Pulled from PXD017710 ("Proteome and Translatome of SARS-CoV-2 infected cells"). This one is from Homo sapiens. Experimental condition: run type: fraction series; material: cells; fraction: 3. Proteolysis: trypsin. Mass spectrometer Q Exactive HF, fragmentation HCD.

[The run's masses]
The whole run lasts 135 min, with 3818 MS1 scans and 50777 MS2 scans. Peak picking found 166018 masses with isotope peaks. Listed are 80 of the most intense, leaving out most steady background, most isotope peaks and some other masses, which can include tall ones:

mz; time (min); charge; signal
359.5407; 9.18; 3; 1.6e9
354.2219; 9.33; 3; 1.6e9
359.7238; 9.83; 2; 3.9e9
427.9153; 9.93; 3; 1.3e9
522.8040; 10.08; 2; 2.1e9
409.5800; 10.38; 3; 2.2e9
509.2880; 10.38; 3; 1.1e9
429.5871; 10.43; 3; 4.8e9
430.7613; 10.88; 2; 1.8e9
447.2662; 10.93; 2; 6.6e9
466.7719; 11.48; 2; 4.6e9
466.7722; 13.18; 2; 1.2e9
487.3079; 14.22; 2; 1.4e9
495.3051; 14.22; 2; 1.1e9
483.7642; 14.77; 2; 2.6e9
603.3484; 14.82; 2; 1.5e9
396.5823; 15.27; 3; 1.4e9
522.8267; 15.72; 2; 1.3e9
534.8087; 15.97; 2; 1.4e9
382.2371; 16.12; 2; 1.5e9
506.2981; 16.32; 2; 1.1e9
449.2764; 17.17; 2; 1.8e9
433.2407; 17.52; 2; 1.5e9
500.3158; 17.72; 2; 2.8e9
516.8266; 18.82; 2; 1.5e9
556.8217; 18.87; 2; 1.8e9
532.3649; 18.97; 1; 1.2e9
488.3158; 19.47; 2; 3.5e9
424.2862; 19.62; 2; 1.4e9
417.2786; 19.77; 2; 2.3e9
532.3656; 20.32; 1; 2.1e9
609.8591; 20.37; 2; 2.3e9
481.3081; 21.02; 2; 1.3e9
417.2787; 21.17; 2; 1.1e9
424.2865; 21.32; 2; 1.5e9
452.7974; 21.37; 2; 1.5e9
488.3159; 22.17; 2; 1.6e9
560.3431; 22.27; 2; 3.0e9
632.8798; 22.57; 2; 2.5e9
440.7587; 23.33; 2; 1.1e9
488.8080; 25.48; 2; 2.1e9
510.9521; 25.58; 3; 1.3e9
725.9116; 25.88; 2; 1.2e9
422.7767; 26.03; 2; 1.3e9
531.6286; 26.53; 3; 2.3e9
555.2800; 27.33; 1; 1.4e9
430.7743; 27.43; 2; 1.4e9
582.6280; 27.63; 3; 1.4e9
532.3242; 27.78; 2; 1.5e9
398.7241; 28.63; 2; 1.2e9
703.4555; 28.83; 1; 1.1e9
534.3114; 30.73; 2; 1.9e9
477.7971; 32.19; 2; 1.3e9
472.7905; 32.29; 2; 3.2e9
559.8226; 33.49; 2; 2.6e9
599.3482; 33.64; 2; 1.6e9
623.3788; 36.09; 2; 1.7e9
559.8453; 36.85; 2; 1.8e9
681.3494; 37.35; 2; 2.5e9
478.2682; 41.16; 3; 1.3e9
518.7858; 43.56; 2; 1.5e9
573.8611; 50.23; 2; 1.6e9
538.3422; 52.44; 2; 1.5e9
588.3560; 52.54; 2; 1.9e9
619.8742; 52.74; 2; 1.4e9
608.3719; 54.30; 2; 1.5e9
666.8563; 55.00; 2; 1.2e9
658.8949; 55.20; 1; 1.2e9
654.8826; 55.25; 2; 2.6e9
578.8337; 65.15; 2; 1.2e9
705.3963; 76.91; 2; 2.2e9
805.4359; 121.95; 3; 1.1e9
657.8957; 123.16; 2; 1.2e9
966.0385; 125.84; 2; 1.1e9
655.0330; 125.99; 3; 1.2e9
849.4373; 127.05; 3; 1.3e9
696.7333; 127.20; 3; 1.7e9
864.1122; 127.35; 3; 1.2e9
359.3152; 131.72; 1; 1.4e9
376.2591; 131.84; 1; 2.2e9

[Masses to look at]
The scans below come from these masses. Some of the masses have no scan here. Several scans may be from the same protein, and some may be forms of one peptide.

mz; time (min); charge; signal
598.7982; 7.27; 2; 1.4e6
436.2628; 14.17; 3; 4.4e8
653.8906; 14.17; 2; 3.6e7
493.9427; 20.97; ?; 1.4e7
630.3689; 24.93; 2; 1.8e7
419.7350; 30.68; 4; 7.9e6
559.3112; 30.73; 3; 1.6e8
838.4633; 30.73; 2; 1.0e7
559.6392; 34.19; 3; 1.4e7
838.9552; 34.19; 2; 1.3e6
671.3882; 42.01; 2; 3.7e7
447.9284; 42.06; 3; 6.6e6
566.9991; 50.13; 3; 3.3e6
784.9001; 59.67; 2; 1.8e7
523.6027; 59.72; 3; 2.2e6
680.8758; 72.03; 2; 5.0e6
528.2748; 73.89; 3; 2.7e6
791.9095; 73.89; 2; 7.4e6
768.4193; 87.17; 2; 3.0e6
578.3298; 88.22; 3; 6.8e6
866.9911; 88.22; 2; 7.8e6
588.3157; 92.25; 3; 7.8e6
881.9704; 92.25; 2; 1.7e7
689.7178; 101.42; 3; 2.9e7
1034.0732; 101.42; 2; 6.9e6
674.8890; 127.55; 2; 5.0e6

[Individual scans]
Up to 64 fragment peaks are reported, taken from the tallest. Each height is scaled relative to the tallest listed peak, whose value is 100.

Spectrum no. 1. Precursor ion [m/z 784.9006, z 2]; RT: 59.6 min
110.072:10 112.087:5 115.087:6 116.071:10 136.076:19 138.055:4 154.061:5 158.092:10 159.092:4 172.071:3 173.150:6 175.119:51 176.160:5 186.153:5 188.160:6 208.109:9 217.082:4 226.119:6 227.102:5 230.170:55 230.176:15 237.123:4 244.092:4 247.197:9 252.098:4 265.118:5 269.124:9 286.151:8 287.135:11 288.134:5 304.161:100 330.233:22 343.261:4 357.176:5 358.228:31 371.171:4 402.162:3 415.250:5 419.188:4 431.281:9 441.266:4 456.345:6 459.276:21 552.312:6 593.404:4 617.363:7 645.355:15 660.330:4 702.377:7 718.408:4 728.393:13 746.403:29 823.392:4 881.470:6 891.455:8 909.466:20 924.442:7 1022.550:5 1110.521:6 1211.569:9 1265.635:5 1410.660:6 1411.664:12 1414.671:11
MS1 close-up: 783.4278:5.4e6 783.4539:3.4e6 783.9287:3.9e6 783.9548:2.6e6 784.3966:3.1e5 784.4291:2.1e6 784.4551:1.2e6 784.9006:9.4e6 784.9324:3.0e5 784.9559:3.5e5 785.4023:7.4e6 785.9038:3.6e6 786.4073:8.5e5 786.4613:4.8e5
Fragment ions: 175.119: y1, 304.161: y2, 419.188: y3, 660.330: y5, 823.392: y6, 924.442: y7, 1110.521: y8, 1211.569: y9, 358.228: b1, 459.276: b2, 645.355: b3, 746.403: b4, 909.466: b5, 1022.550: b6, 1265.635: b8, 158.092: y1-NH3, 286.151: y2-H2O, 287.135: y2-NH3, 402.162: y3-NH3, 441.266: b2-H2O, 728.393: b4-H2O, 891.455: b5-H2O, 330.233: a1, 431.281: a2, 617.363: a3, 718.408: a4, 881.470: a5, 237.123: internal-TY-CO, 244.092: internal-QD, 265.118: internal-TY, 288.134: internal-TW, 357.176: internal-LQD, 112.087: imm R-NH3, 136.076: imm Y, 159.092: imm W, 230.170: whole tag
Best hit: (tmt)-QTWTYLQDER (almost certain, 99%)
Protein: Lanosterol synthase (LSS, P48449)

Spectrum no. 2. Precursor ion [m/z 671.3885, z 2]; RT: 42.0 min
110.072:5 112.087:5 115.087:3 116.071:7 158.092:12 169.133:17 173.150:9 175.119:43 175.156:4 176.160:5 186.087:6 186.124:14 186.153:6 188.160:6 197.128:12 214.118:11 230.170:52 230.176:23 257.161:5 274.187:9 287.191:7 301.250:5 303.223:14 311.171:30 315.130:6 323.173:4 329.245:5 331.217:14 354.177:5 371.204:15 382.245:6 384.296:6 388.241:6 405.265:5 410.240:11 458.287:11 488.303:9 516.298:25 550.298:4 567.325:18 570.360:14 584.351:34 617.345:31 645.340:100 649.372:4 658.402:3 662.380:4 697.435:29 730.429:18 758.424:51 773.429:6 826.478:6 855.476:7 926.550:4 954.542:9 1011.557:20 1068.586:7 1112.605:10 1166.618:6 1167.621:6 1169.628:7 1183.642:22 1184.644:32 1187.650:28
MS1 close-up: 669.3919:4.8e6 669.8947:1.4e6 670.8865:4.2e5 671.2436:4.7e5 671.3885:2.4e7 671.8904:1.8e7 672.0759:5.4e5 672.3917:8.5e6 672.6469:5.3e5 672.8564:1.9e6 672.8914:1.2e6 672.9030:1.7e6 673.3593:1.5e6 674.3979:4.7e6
Fragment ions: 175.119: y1, 274.187: y2, 584.351: y5, 697.435: y6, 826.478: y7, 1011.557: y9, 331.217: b1, 388.241: b2, 516.298: b3, 645.340: b4, 758.424: b5, 855.476: b6, 954.542: b7, 1068.586: b8, 158.092: y1-NH3, 257.161: y2-NH3, 371.204: y3-NH3, 567.325: y5-NH3, 303.223: a1, 488.303: a3, 617.345: a4, 730.429: a5, 926.550: a7, 662.380: precursor-H2O^2, 169.133: internal-PV-CO, 186.087: internal-GQ, 186.124: internal-VN-CO, 197.128: internal-PV, 214.118: internal-VN, 311.171: internal-PVN, 315.130: internal-GQE, 410.240: internal-PVNV, 112.087: imm R-NH3, 230.170: whole tag
Best hit: (tmt)-TGQEIPVNVR (almost certain, 99%)
Protein: Cytosolic non-specific dipeptidase (CNDP2, Q96KP4)

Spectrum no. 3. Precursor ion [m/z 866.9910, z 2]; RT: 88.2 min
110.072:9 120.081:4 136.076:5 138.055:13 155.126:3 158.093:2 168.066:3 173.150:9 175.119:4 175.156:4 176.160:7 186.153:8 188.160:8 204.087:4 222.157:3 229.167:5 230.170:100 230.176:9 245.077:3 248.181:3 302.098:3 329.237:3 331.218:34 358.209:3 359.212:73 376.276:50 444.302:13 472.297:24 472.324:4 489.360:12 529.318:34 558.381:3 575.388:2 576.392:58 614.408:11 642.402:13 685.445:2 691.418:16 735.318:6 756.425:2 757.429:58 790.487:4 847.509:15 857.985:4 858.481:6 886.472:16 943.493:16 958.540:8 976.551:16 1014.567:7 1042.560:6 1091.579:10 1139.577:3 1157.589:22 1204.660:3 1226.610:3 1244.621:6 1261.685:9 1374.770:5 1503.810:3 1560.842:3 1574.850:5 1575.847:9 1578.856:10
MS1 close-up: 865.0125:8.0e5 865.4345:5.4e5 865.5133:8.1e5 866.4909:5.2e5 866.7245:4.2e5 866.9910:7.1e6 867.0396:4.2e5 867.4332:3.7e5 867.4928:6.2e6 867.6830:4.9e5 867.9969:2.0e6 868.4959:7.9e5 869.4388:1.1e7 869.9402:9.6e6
Fragment ions: 376.276: y1, 489.360: y2, 576.392: y3, 691.418: y4, 790.487: y5, 847.509: y6, 976.551: y7, 1091.579: y8, 1204.660: y9, 1261.685: y10, 1374.770: y11, 359.212: b1, 472.297: b2, 529.318: b3, 642.402: b4, 757.429: b5, 886.472: b6, 943.493: b7, 1042.560: b8, 1157.589: b9, 1244.621: b10, 558.381: y3-H2O, 958.540: y7-H2O, 1139.577: b9-H2O, 1226.610: b10-H2O, 331.218: a1, 444.302: a2, 614.408: a4, 1014.567: a8, 857.985: precursor-H2O^2, 858.481: precursor-NH3^2, 245.077: internal-DE, 302.098: internal-DEG, 230.170: whole tag
Best hit: (tmt)-ELGLDEGVDSLK(tmt) (almost certain, 99%)
Protein: DnaJ homolog subfamily C member 9 (DNAJC9, Q8WXX5)

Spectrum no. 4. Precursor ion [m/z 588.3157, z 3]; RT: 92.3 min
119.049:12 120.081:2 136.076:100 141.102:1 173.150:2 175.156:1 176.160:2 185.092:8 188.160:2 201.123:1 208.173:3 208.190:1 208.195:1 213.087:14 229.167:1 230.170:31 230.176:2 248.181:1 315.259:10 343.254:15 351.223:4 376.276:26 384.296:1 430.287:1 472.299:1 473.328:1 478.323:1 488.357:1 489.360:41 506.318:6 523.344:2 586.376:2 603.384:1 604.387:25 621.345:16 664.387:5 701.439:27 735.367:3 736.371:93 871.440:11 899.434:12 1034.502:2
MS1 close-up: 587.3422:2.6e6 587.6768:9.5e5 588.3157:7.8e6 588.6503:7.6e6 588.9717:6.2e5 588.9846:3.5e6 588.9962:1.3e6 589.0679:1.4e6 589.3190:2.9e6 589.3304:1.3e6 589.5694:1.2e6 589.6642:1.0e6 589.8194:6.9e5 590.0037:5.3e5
Fragment ions: 376.276: y1, 489.360: y2, 604.387: y3, 701.439: y4, 351.223: y4^2, 343.254: b1, 506.318: b2, 621.345: b3, 736.371: b4, 899.434: b5, 586.376: y3-H2O, 315.259: a1, 478.323: a2, 871.440: a5, 185.092: internal-PD-CO, 213.087: internal-PD, 136.076: imm Y, 230.170: whole tag
Best hit: (tmt)-IYDDYYPDLK(tmt) (almost certain, 99%)
Protein: Coxsackievirus and adenovirus receptor (CXADR, P78310)

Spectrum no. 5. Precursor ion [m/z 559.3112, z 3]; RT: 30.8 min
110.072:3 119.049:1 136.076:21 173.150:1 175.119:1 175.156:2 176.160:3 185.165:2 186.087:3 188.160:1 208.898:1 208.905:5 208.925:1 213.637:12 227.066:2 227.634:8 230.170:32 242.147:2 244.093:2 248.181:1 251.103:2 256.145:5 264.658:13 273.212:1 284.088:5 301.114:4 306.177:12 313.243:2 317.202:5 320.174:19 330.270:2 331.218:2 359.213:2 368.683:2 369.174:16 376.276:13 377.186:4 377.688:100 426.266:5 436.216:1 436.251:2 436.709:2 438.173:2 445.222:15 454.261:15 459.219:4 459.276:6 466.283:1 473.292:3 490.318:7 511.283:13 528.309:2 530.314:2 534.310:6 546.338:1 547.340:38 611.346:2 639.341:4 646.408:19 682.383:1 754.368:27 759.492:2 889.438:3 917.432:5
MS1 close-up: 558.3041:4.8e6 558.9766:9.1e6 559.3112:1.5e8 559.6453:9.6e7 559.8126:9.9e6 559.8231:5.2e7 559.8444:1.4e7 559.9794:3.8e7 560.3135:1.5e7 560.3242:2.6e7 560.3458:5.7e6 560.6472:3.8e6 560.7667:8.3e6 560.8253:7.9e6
Fragment ions: 376.276: y1, 490.318: y2, 547.340: y3, 646.408: y4, 759.492: y5, 317.202: b1, 454.261: b2, 227.634: b2^2, 511.283: b3, 256.145: b3^2, 639.341: b4, 320.174: b4^2, 754.368: b5, 377.688: b5^2, 917.432: b6, 459.219: b6^2, 473.292: y2-NH3, 530.314: y3-NH3, 436.251: b2-H2O, 368.683: b5-H2O^2, 369.174: b5-NH3^2, 426.266: a2, 611.346: a4, 889.438: a6, 186.087: internal-GQ, 244.093: internal-QD, 301.114: internal-GQD, 438.173: internal-HGQD, 110.072: imm H, 136.076: imm Y, 230.170: whole tag
Best hit: (tmt)-SHGQDYLVGNK(tmt) (almost certain, 99%)
Protein: Glutathione S-transferase A2 (GSTA2, P09210) (or a close relative)

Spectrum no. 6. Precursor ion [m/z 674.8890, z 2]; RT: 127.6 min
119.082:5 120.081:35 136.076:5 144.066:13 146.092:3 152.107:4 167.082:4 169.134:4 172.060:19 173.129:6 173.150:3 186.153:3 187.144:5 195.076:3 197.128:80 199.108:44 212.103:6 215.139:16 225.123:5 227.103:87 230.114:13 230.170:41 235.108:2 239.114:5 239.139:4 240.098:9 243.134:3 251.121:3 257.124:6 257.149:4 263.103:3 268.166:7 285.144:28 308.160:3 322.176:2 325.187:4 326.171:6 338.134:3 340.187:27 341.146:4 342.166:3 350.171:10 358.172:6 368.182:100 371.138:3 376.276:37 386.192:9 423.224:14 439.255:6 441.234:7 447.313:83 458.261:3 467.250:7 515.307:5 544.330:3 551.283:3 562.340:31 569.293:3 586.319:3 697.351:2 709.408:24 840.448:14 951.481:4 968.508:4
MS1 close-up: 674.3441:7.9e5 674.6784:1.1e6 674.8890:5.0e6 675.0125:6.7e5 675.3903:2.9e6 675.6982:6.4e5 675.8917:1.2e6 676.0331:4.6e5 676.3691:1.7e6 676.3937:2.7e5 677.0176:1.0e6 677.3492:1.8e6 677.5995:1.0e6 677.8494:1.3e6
Fragment ions: nothing assigned
Best hit: unidentified

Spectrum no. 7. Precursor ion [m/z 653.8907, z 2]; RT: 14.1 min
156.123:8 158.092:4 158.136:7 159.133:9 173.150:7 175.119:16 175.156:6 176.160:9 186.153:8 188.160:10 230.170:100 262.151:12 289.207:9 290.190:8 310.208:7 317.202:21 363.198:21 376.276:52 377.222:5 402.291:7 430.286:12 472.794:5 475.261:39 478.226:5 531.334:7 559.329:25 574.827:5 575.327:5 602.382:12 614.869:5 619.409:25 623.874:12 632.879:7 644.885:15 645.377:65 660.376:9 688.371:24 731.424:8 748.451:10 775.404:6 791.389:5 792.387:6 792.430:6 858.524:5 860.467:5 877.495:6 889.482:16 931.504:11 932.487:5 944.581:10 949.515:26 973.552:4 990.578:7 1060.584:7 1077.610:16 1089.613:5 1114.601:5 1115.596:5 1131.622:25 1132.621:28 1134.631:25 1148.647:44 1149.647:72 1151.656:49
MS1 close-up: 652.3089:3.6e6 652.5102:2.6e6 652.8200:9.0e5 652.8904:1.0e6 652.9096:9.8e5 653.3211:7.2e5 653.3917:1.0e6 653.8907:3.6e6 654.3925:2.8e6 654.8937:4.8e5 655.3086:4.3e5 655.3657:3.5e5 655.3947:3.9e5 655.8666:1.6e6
Fragment ions: 376.276: y1, 619.409: y3, 748.451: y4, 877.495: y5, 990.578: y6, 317.202: b1, 430.286: b2, 559.329: b3, 688.371: b4, 775.404: b5, 931.504: b6, 602.382: y3-NH3, 731.424: y4-NH3, 860.467: y5-NH3, 973.552: y6-NH3, 289.207: a1, 402.291: a2, 531.334: a3, 660.376: a4, 644.885: precursor-H2O^2, 645.377: precursor-NH3^2, 230.170: whole tag
Best hit: (tmt)-SLEESRK(tmt) (almost certain, 98%)
Protein: Glutathione S-transferase A2 (GSTA2, P09210)

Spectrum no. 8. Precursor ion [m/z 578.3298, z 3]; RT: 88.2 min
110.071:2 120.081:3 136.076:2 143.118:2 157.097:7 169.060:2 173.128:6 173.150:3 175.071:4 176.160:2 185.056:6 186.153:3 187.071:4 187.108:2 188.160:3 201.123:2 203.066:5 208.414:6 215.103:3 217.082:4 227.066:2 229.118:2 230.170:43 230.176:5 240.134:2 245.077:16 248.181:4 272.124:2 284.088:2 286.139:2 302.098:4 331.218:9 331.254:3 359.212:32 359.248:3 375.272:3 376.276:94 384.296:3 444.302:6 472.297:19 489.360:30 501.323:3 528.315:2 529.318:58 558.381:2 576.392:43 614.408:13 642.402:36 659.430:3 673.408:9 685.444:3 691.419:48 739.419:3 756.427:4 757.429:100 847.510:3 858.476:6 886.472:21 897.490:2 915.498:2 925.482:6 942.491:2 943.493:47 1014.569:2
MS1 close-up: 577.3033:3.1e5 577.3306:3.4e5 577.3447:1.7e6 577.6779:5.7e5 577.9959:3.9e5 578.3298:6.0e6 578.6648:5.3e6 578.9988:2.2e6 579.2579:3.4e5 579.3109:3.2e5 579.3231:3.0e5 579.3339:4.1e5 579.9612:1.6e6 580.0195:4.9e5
Same neutral mass as scan 3, in a different charge state and at about the same time. Recurring here: scan 3's b5, b6, b7, y1, y2, y3, y4 and y6.
Fragment ions: 376.276: y1, 489.360: y2, 576.392: y3, 691.419: y4, 847.510: y6, 359.212: b1, 472.297: b2, 529.318: b3, 642.402: b4, 757.429: b5, 886.472: b6, 943.493: b7, 359.248: y1-NH3, 558.381: y3-H2O, 673.408: y4-H2O, 739.419: b5-H2O, 925.482: b7-H2O, 331.218: a1, 444.302: a2, 501.323: a3, 614.408: a4, 858.476: a6, 915.498: a7, 157.097: internal-GV, 169.060: internal-EG-H2O, 173.128: internal-SL-CO, 175.071: internal-DS-CO, 185.056: internal-DS-H2O, 187.071: internal-EG, 187.108: internal-VD-CO, 201.123: internal-SL, 203.066: internal-DS, 215.103: internal-VD, 217.082: internal-DE-CO, 227.066: internal-DE-H2O, 229.118: internal-LD, 245.077: internal-DE, 272.124: internal-GVD, 284.088: internal-DEG-H2O, 286.139: internal-GLD, 302.098: internal-DEG, 230.170: whole tag
Best hit: (tmt)-ELGLDEGVDSLK(tmt) (almost certain, 99%)
Protein: DnaJ homolog subfamily C member 9 (DNAJC9, Q8WXX5)

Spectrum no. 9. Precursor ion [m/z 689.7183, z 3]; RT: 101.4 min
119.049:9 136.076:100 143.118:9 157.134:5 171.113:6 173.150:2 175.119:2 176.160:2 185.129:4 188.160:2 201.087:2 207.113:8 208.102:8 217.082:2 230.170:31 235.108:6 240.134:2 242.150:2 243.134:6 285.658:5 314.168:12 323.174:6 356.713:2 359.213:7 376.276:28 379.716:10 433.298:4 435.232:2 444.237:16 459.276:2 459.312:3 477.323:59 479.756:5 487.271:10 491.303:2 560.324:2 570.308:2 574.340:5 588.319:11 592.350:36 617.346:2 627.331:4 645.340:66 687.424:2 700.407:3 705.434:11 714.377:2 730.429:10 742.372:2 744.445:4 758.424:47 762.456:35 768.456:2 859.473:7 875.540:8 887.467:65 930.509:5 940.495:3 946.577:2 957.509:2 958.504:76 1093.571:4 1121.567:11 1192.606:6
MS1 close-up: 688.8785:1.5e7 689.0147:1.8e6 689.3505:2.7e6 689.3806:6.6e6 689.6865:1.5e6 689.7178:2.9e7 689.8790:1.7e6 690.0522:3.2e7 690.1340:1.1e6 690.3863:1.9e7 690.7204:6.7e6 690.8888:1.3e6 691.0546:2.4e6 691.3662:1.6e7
Fragment ions: 376.276: y1, 477.323: y2, 592.350: y3, 705.434: y4, 762.456: y5, 875.540: y6, 946.577: y7, 359.213: b1, 487.271: b2, 588.319: b3, 645.340: b4, 758.424: b5, 887.467: b6, 958.504: b7, 1121.567: b8, 1192.606: b9, 459.312: y2-H2O, 574.340: y3-H2O, 687.424: y4-H2O, 744.445: y5-H2O, 570.308: b3-H2O, 627.331: b4-H2O, 940.495: b7-H2O, 459.276: a2, 560.324: a3, 617.346: a4, 730.429: a5, 859.473: a6, 930.509: a7, 1093.571: a8, 143.118: internal-GL-CO, 157.134: internal-AL-CO, 171.113: internal-GL, 185.129: internal-AL, 201.087: internal-EA, 207.113: internal-AY-CO, 217.082: internal-DT, 235.108: internal-AY, 242.150: internal-ALG, 243.134: internal-LE, 314.168: internal-LEA, 136.076: imm Y, 230.170: whole tag
Best hit: (tmt)-EQTGLEAYALGLDTK(tmt) (almost certain, 99%)
Protein: Lanosterol synthase (LSS, P48449)

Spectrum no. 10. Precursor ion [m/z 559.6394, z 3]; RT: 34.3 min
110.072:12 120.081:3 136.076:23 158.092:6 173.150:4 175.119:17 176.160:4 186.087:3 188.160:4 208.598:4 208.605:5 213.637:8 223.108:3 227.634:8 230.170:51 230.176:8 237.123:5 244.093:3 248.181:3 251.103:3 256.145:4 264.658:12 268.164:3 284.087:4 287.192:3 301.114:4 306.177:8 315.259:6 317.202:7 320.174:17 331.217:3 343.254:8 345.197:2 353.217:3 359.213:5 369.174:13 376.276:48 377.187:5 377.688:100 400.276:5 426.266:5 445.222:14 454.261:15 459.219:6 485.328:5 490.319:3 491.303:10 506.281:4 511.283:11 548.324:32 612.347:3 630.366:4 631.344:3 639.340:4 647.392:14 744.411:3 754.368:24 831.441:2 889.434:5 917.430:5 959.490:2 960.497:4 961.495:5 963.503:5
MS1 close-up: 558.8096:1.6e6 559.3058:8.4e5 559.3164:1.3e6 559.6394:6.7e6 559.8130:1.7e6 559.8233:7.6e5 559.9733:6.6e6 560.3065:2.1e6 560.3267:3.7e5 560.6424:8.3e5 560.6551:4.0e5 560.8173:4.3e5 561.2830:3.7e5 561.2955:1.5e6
Relative to scan 5, the neutral mass is about 0.98 Da heavier. The peaks in common include that scan's b3^2, b4, b4^2, b5, b5^2, b6, b6^2 and y1. Moved by the same mass: that scan's y2 to 491.303, y3 to 548.324, y4 to 647.392.
Fragment ions: 376.276: y1, 491.303: y2, 548.324: y3, 647.392: y4, 317.202: b1, 454.261: b2, 227.634: b2^2, 511.283: b3, 256.145: b3^2, 639.340: b4, 320.174: b4^2, 754.368: b5, 377.688: b5^2, 917.430: b6, 459.219: b6^2, 630.366: y4-NH3, 369.174: b5-NH3^2, 426.266: a2, 889.434: a6, 158.092: internal-GQ-CO, 186.087: internal-GQ, 244.093: internal-QD, 301.114: internal-GQD, 110.072: imm H, 136.076: imm Y, 230.170: whole tag
Best hit: (tmt)-SHGQDYLVGN(deam)K(tmt) (almost certain, 99%)
Protein: Glutathione S-transferase A2 (GSTA2, P09210) (or a close relative)

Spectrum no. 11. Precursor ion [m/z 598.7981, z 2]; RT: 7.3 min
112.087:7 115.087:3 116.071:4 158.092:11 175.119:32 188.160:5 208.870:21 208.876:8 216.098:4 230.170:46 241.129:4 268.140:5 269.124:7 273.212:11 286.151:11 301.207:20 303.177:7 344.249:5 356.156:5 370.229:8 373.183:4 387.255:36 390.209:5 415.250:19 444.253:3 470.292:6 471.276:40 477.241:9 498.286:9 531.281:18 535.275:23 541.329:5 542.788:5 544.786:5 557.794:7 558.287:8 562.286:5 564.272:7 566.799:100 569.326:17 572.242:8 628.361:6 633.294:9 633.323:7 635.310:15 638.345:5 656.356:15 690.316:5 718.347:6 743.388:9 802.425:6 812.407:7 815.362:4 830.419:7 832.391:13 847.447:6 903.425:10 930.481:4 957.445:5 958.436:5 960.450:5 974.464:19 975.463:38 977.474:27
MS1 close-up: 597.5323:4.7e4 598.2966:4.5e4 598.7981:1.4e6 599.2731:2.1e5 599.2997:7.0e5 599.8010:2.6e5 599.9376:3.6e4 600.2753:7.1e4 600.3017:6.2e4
Fragment ions: 175.119: y1, 303.177: y2, 390.209: y3, 477.241: y4, 564.272: y5, 635.310: y6, 301.207: b1, 415.250: b2, 562.286: b3, 633.323: b4, 158.092: y1-NH3, 286.151: y2-NH3, 373.183: y3-NH3, 718.347: y7-CH4SO, 832.391: y8-CH4SO, 498.286: b3-CH4SO, 569.326: b4-CH4SO, 656.356: b5-CH4SO, 743.388: b6-CH4SO, 830.419: b7-CH4SO, 273.212: a1, 387.255: a2, 566.799: precursor-CH4SO^2, 112.087: imm R-NH3, 230.170: whole tag
Best hit: (tmt)-ANM(ox)ASSSQR (almost certain, 99%)
Protein: Centrin-2 (CETN2, P41208)

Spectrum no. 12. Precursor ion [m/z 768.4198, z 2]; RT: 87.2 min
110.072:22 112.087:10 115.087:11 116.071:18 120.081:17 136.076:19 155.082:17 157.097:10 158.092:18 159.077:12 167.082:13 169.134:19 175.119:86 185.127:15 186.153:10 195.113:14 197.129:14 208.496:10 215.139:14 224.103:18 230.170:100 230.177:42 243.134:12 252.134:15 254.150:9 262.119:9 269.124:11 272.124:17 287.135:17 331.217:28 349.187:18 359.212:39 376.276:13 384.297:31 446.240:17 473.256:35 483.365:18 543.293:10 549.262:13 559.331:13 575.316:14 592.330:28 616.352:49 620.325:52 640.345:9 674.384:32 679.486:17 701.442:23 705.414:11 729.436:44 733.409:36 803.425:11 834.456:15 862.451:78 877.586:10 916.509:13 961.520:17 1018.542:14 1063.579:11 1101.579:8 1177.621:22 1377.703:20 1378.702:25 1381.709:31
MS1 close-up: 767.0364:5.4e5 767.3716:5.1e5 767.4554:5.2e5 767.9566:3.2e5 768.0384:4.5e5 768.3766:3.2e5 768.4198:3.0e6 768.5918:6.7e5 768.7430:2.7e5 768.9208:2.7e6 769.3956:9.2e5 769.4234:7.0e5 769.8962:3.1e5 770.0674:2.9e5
Fragment ions: 175.119: y1, 575.316: y5, 674.384: y6, 803.425: y7, 916.509: y8, 1063.579: y9, 1177.621: y10, 359.212: b1, 473.256: b2, 620.325: b3, 733.409: b4, 862.451: b5, 961.520: b6, 1018.542: b7, 158.092: y1-NH3, 287.135: y2-NH3, 1101.579: b8-H2O, 331.217: a1, 592.330: a3, 705.414: a4, 834.456: a5, 157.097: internal-VG, 159.077: internal-GT, 197.129: internal-TL-H2O, 215.139: internal-TL, 243.134: internal-LE, 262.119: internal-NF, 112.087: imm R-NH3, 120.081: imm F, 230.170: whole tag
Best hit: (tmt)-ENFLEVGTLER (almost certain, 99%)
Protein: Kin of IRRE-like protein 1 (KIRREL1, Q96J84)

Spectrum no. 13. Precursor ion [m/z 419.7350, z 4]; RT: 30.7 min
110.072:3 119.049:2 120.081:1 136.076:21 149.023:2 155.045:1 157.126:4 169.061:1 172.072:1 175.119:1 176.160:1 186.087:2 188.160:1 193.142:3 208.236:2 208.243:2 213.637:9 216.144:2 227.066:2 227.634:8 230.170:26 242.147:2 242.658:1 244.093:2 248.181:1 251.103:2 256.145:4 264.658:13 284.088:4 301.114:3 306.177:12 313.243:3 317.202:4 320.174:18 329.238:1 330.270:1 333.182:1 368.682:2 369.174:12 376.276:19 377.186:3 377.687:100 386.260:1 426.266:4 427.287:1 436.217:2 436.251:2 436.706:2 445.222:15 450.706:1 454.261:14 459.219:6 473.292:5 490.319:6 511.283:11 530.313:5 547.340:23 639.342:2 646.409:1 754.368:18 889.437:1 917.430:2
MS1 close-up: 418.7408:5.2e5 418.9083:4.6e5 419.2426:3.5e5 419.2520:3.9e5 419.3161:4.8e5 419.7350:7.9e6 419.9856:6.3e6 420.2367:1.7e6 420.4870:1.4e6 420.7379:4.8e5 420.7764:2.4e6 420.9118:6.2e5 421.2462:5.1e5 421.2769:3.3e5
Same neutral mass as scan 5, in a different charge state and at about the same time. Recurring here: that scan's b5, b5^2, b6, b6^2, y1, y2, y3 and y4.
Fragment ions: 376.276: y1, 490.319: y2, 547.340: y3, 646.409: y4, 317.202: b1, 454.261: b2, 227.634: b2^2, 511.283: b3, 256.145: b3^2, 639.342: b4, 320.174: b4^2, 754.368: b5, 377.687: b5^2, 917.430: b6, 459.219: b6^2, 473.292: y2-NH3, 530.313: y3-NH3, 436.251: b2-H2O, 368.682: b5-H2O^2, 369.174: b5-NH3^2, 450.706: b6-NH3^2, 426.266: a2, 889.437: a6, 172.072: internal-GN, 186.087: internal-GQ, 244.093: internal-QD, 301.114: internal-GQD, 110.072: imm H, 136.076: imm Y, 230.170: whole tag
Best hit: (tmt)-SHGQDYLVGNK(tmt) (almost certain, 99%)
Protein: Glutathione S-transferase A2 (GSTA2, P09210) (or a close relative)

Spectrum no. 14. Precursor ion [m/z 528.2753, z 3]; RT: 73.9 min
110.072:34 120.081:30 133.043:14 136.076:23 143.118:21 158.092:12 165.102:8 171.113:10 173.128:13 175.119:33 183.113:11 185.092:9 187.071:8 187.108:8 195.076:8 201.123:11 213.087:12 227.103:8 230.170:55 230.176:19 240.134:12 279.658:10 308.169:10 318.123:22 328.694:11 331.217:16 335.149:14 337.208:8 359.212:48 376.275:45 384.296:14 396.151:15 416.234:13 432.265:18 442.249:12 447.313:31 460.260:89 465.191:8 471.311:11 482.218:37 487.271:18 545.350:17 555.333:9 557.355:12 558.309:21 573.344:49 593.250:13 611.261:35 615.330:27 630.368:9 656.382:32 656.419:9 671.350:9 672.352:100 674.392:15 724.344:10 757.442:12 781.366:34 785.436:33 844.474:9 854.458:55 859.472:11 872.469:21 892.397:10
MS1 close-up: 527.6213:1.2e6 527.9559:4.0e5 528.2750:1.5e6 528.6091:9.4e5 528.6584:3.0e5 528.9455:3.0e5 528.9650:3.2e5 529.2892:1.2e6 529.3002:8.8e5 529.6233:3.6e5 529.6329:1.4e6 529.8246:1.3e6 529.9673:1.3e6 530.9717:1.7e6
Fragment ions: 175.119: y1, 335.149: y2, 482.218: y3, 611.261: y4, 724.344: y5, 781.366: y6, 359.212: b1, 460.260: b2, 573.344: b3, 674.392: b4, 859.472: b6, 158.092: y1-NH3, 318.123: y2-NH3, 465.191: y3-NH3, 593.250: y4-H2O, 892.397: y7-NH3, 442.249: b2-H2O, 555.333: b3-H2O, 656.382: b4-H2O, 331.217: a1, 432.265: a2, 545.350: a3, 143.118: internal-GL-CO, 171.113: internal-GL, 120.081: imm F, 133.043: imm C(cam), 230.170: whole tag
Best hit: (tmt)-ETLTQGLEFC(cam)R (almost certain, 99%)
Protein: Lanosterol synthase (LSS, P48449)

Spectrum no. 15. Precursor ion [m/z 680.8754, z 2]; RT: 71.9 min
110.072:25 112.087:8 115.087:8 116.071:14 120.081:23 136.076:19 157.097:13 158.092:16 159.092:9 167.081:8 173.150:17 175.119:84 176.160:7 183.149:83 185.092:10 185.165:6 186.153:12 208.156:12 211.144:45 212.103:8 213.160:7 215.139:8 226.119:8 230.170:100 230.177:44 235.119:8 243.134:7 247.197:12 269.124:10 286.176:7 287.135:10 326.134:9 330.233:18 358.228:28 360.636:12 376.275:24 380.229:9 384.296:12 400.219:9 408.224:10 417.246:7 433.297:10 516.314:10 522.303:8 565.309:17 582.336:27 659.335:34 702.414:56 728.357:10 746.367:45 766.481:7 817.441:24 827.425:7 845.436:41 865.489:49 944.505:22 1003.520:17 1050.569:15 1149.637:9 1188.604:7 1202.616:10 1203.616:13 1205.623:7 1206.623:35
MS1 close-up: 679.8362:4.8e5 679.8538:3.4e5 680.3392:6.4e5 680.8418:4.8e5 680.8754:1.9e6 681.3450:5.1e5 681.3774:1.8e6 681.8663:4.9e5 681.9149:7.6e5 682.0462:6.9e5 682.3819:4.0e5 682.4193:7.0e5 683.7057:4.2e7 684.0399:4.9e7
Fragment ions: 175.119: y1, 417.246: y3, 516.314: y4, 702.414: y6, 817.441: y7, 1003.520: y8, 358.228: b1, 659.335: b3, 746.367: b4, 845.436: b5, 944.505: b6, 158.092: y1-NH3, 287.135: y2-NH3, 400.219: y3-NH3, 728.357: b4-H2O, 827.425: b5-H2O, 330.233: a1, 286.176: internal-SVV, 112.087: imm R-NH3, 159.092: imm W, 230.170: whole tag
Best hit: (tmt)-QWDSVVLER (almost certain, 99%)
Protein: Protein pelota homolog (PELO, Q9BRX2)

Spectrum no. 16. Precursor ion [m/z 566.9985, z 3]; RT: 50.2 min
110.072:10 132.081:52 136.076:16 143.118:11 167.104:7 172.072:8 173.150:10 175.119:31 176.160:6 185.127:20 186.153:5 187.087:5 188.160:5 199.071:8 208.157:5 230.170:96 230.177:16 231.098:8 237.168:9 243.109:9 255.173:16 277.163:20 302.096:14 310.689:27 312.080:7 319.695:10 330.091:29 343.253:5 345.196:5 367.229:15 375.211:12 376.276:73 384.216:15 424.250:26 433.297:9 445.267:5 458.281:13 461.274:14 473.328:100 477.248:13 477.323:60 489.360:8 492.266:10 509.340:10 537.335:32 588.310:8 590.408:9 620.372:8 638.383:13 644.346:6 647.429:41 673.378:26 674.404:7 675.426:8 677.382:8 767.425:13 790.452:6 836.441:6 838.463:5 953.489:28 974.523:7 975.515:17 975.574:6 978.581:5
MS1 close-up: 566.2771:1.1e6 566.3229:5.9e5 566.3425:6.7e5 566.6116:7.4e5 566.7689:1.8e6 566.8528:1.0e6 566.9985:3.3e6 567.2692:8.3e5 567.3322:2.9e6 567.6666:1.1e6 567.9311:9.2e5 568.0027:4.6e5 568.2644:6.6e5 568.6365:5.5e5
Fragment ions: 376.276: y1, 477.323: y2, 590.408: y3, 647.429: y4, 367.229: b1, 424.250: b2, 537.335: b3, 638.383: b4, 319.695: b4^2, 767.425: b5, 384.216: b5^2, 838.463: b6, 953.489: b7, 477.248: b7^2, 620.372: b4-H2O, 310.689: b4-H2O^2, 375.211: b5-H2O^2, 509.340: a3, 110.072: imm H, 230.170: whole tag
Best hit: (tmt)-HGLTEADVGITK(tmt) (almost certain, 99%)
Protein: Pseudouridylate synthase 7 homolog (PUS7, Q96PZ0)

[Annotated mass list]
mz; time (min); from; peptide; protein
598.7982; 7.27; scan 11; (tmt)-ANM(ox)ASSSQR; CETN2
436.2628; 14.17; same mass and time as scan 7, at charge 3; (tmt)-SLEESRK(tmt); GSTA2
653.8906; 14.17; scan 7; (tmt)-SLEESRK(tmt); GSTA2
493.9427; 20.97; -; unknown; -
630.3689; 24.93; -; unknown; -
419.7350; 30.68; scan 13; (tmt)-SHGQDYLVGNK(tmt); GSTA2 (or a close relative)
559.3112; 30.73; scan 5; (tmt)-SHGQDYLVGNK(tmt); GSTA2 (or a close relative)
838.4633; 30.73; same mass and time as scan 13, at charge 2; (tmt)-SHGQDYLVGNK(tmt); GSTA2 (or a close relative)
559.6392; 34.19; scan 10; (tmt)-SHGQDYLVGN(deam)K(tmt); GSTA2 (or a close relative)
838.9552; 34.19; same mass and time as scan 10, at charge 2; (tmt)-SHGQDYLVGN(deam)K(tmt); GSTA2 (or a close relative)
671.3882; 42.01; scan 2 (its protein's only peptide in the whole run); (tmt)-TGQEIPVNVR; CNDP2 (rests on one peptide)
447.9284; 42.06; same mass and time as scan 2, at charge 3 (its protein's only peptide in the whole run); (tmt)-TGQEIPVNVR; CNDP2 (rests on one peptide)
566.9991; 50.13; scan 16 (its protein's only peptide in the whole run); (tmt)-HGLTEADVGITK(tmt); PUS7 (rests on one peptide)
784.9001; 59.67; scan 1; (tmt)-QTWTYLQDER; LSS
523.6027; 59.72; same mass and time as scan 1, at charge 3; (tmt)-QTWTYLQDER; LSS
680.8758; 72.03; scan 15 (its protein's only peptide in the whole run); (tmt)-QWDSVVLER; PELO (rests on one peptide)
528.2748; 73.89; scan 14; (tmt)-ETLTQGLEFC(cam)R; LSS
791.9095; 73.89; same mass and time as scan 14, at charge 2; (tmt)-ETLTQGLEFC(cam)R; LSS
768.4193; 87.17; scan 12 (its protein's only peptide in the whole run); (tmt)-ENFLEVGTLER; KIRREL1 (rests on one peptide)
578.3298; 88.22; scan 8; (tmt)-ELGLDEGVDSLK(tmt); DNAJC9
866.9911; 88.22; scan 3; (tmt)-ELGLDEGVDSLK(tmt); DNAJC9
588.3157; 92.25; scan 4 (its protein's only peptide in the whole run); (tmt)-IYDDYYPDLK(tmt); CXADR (rests on one peptide)
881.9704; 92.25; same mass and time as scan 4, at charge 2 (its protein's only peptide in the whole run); (tmt)-IYDDYYPDLK(tmt); CXADR (rests on one peptide)
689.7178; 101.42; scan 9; (tmt)-EQTGLEAYALGLDTK(tmt); LSS
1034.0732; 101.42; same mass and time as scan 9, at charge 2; (tmt)-EQTGLEAYALGLDTK(tmt); LSS
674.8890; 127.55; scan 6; unknown; -

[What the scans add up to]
- Scans 1, 9 and 14: 3 peptides of Lanosterol synthase (LSS, P48449). These scans cover residues 34-43, 47-61 and 558-568 of its 732 residues.
- Scans 5, 7, 10 and 13: 2 peptides of Glutathione S-transferase A2 (GSTA2, P09210). These scans cover residues 142-152 and 212-218 of its 222 residues. 1 of the peptides could also come from a close relative.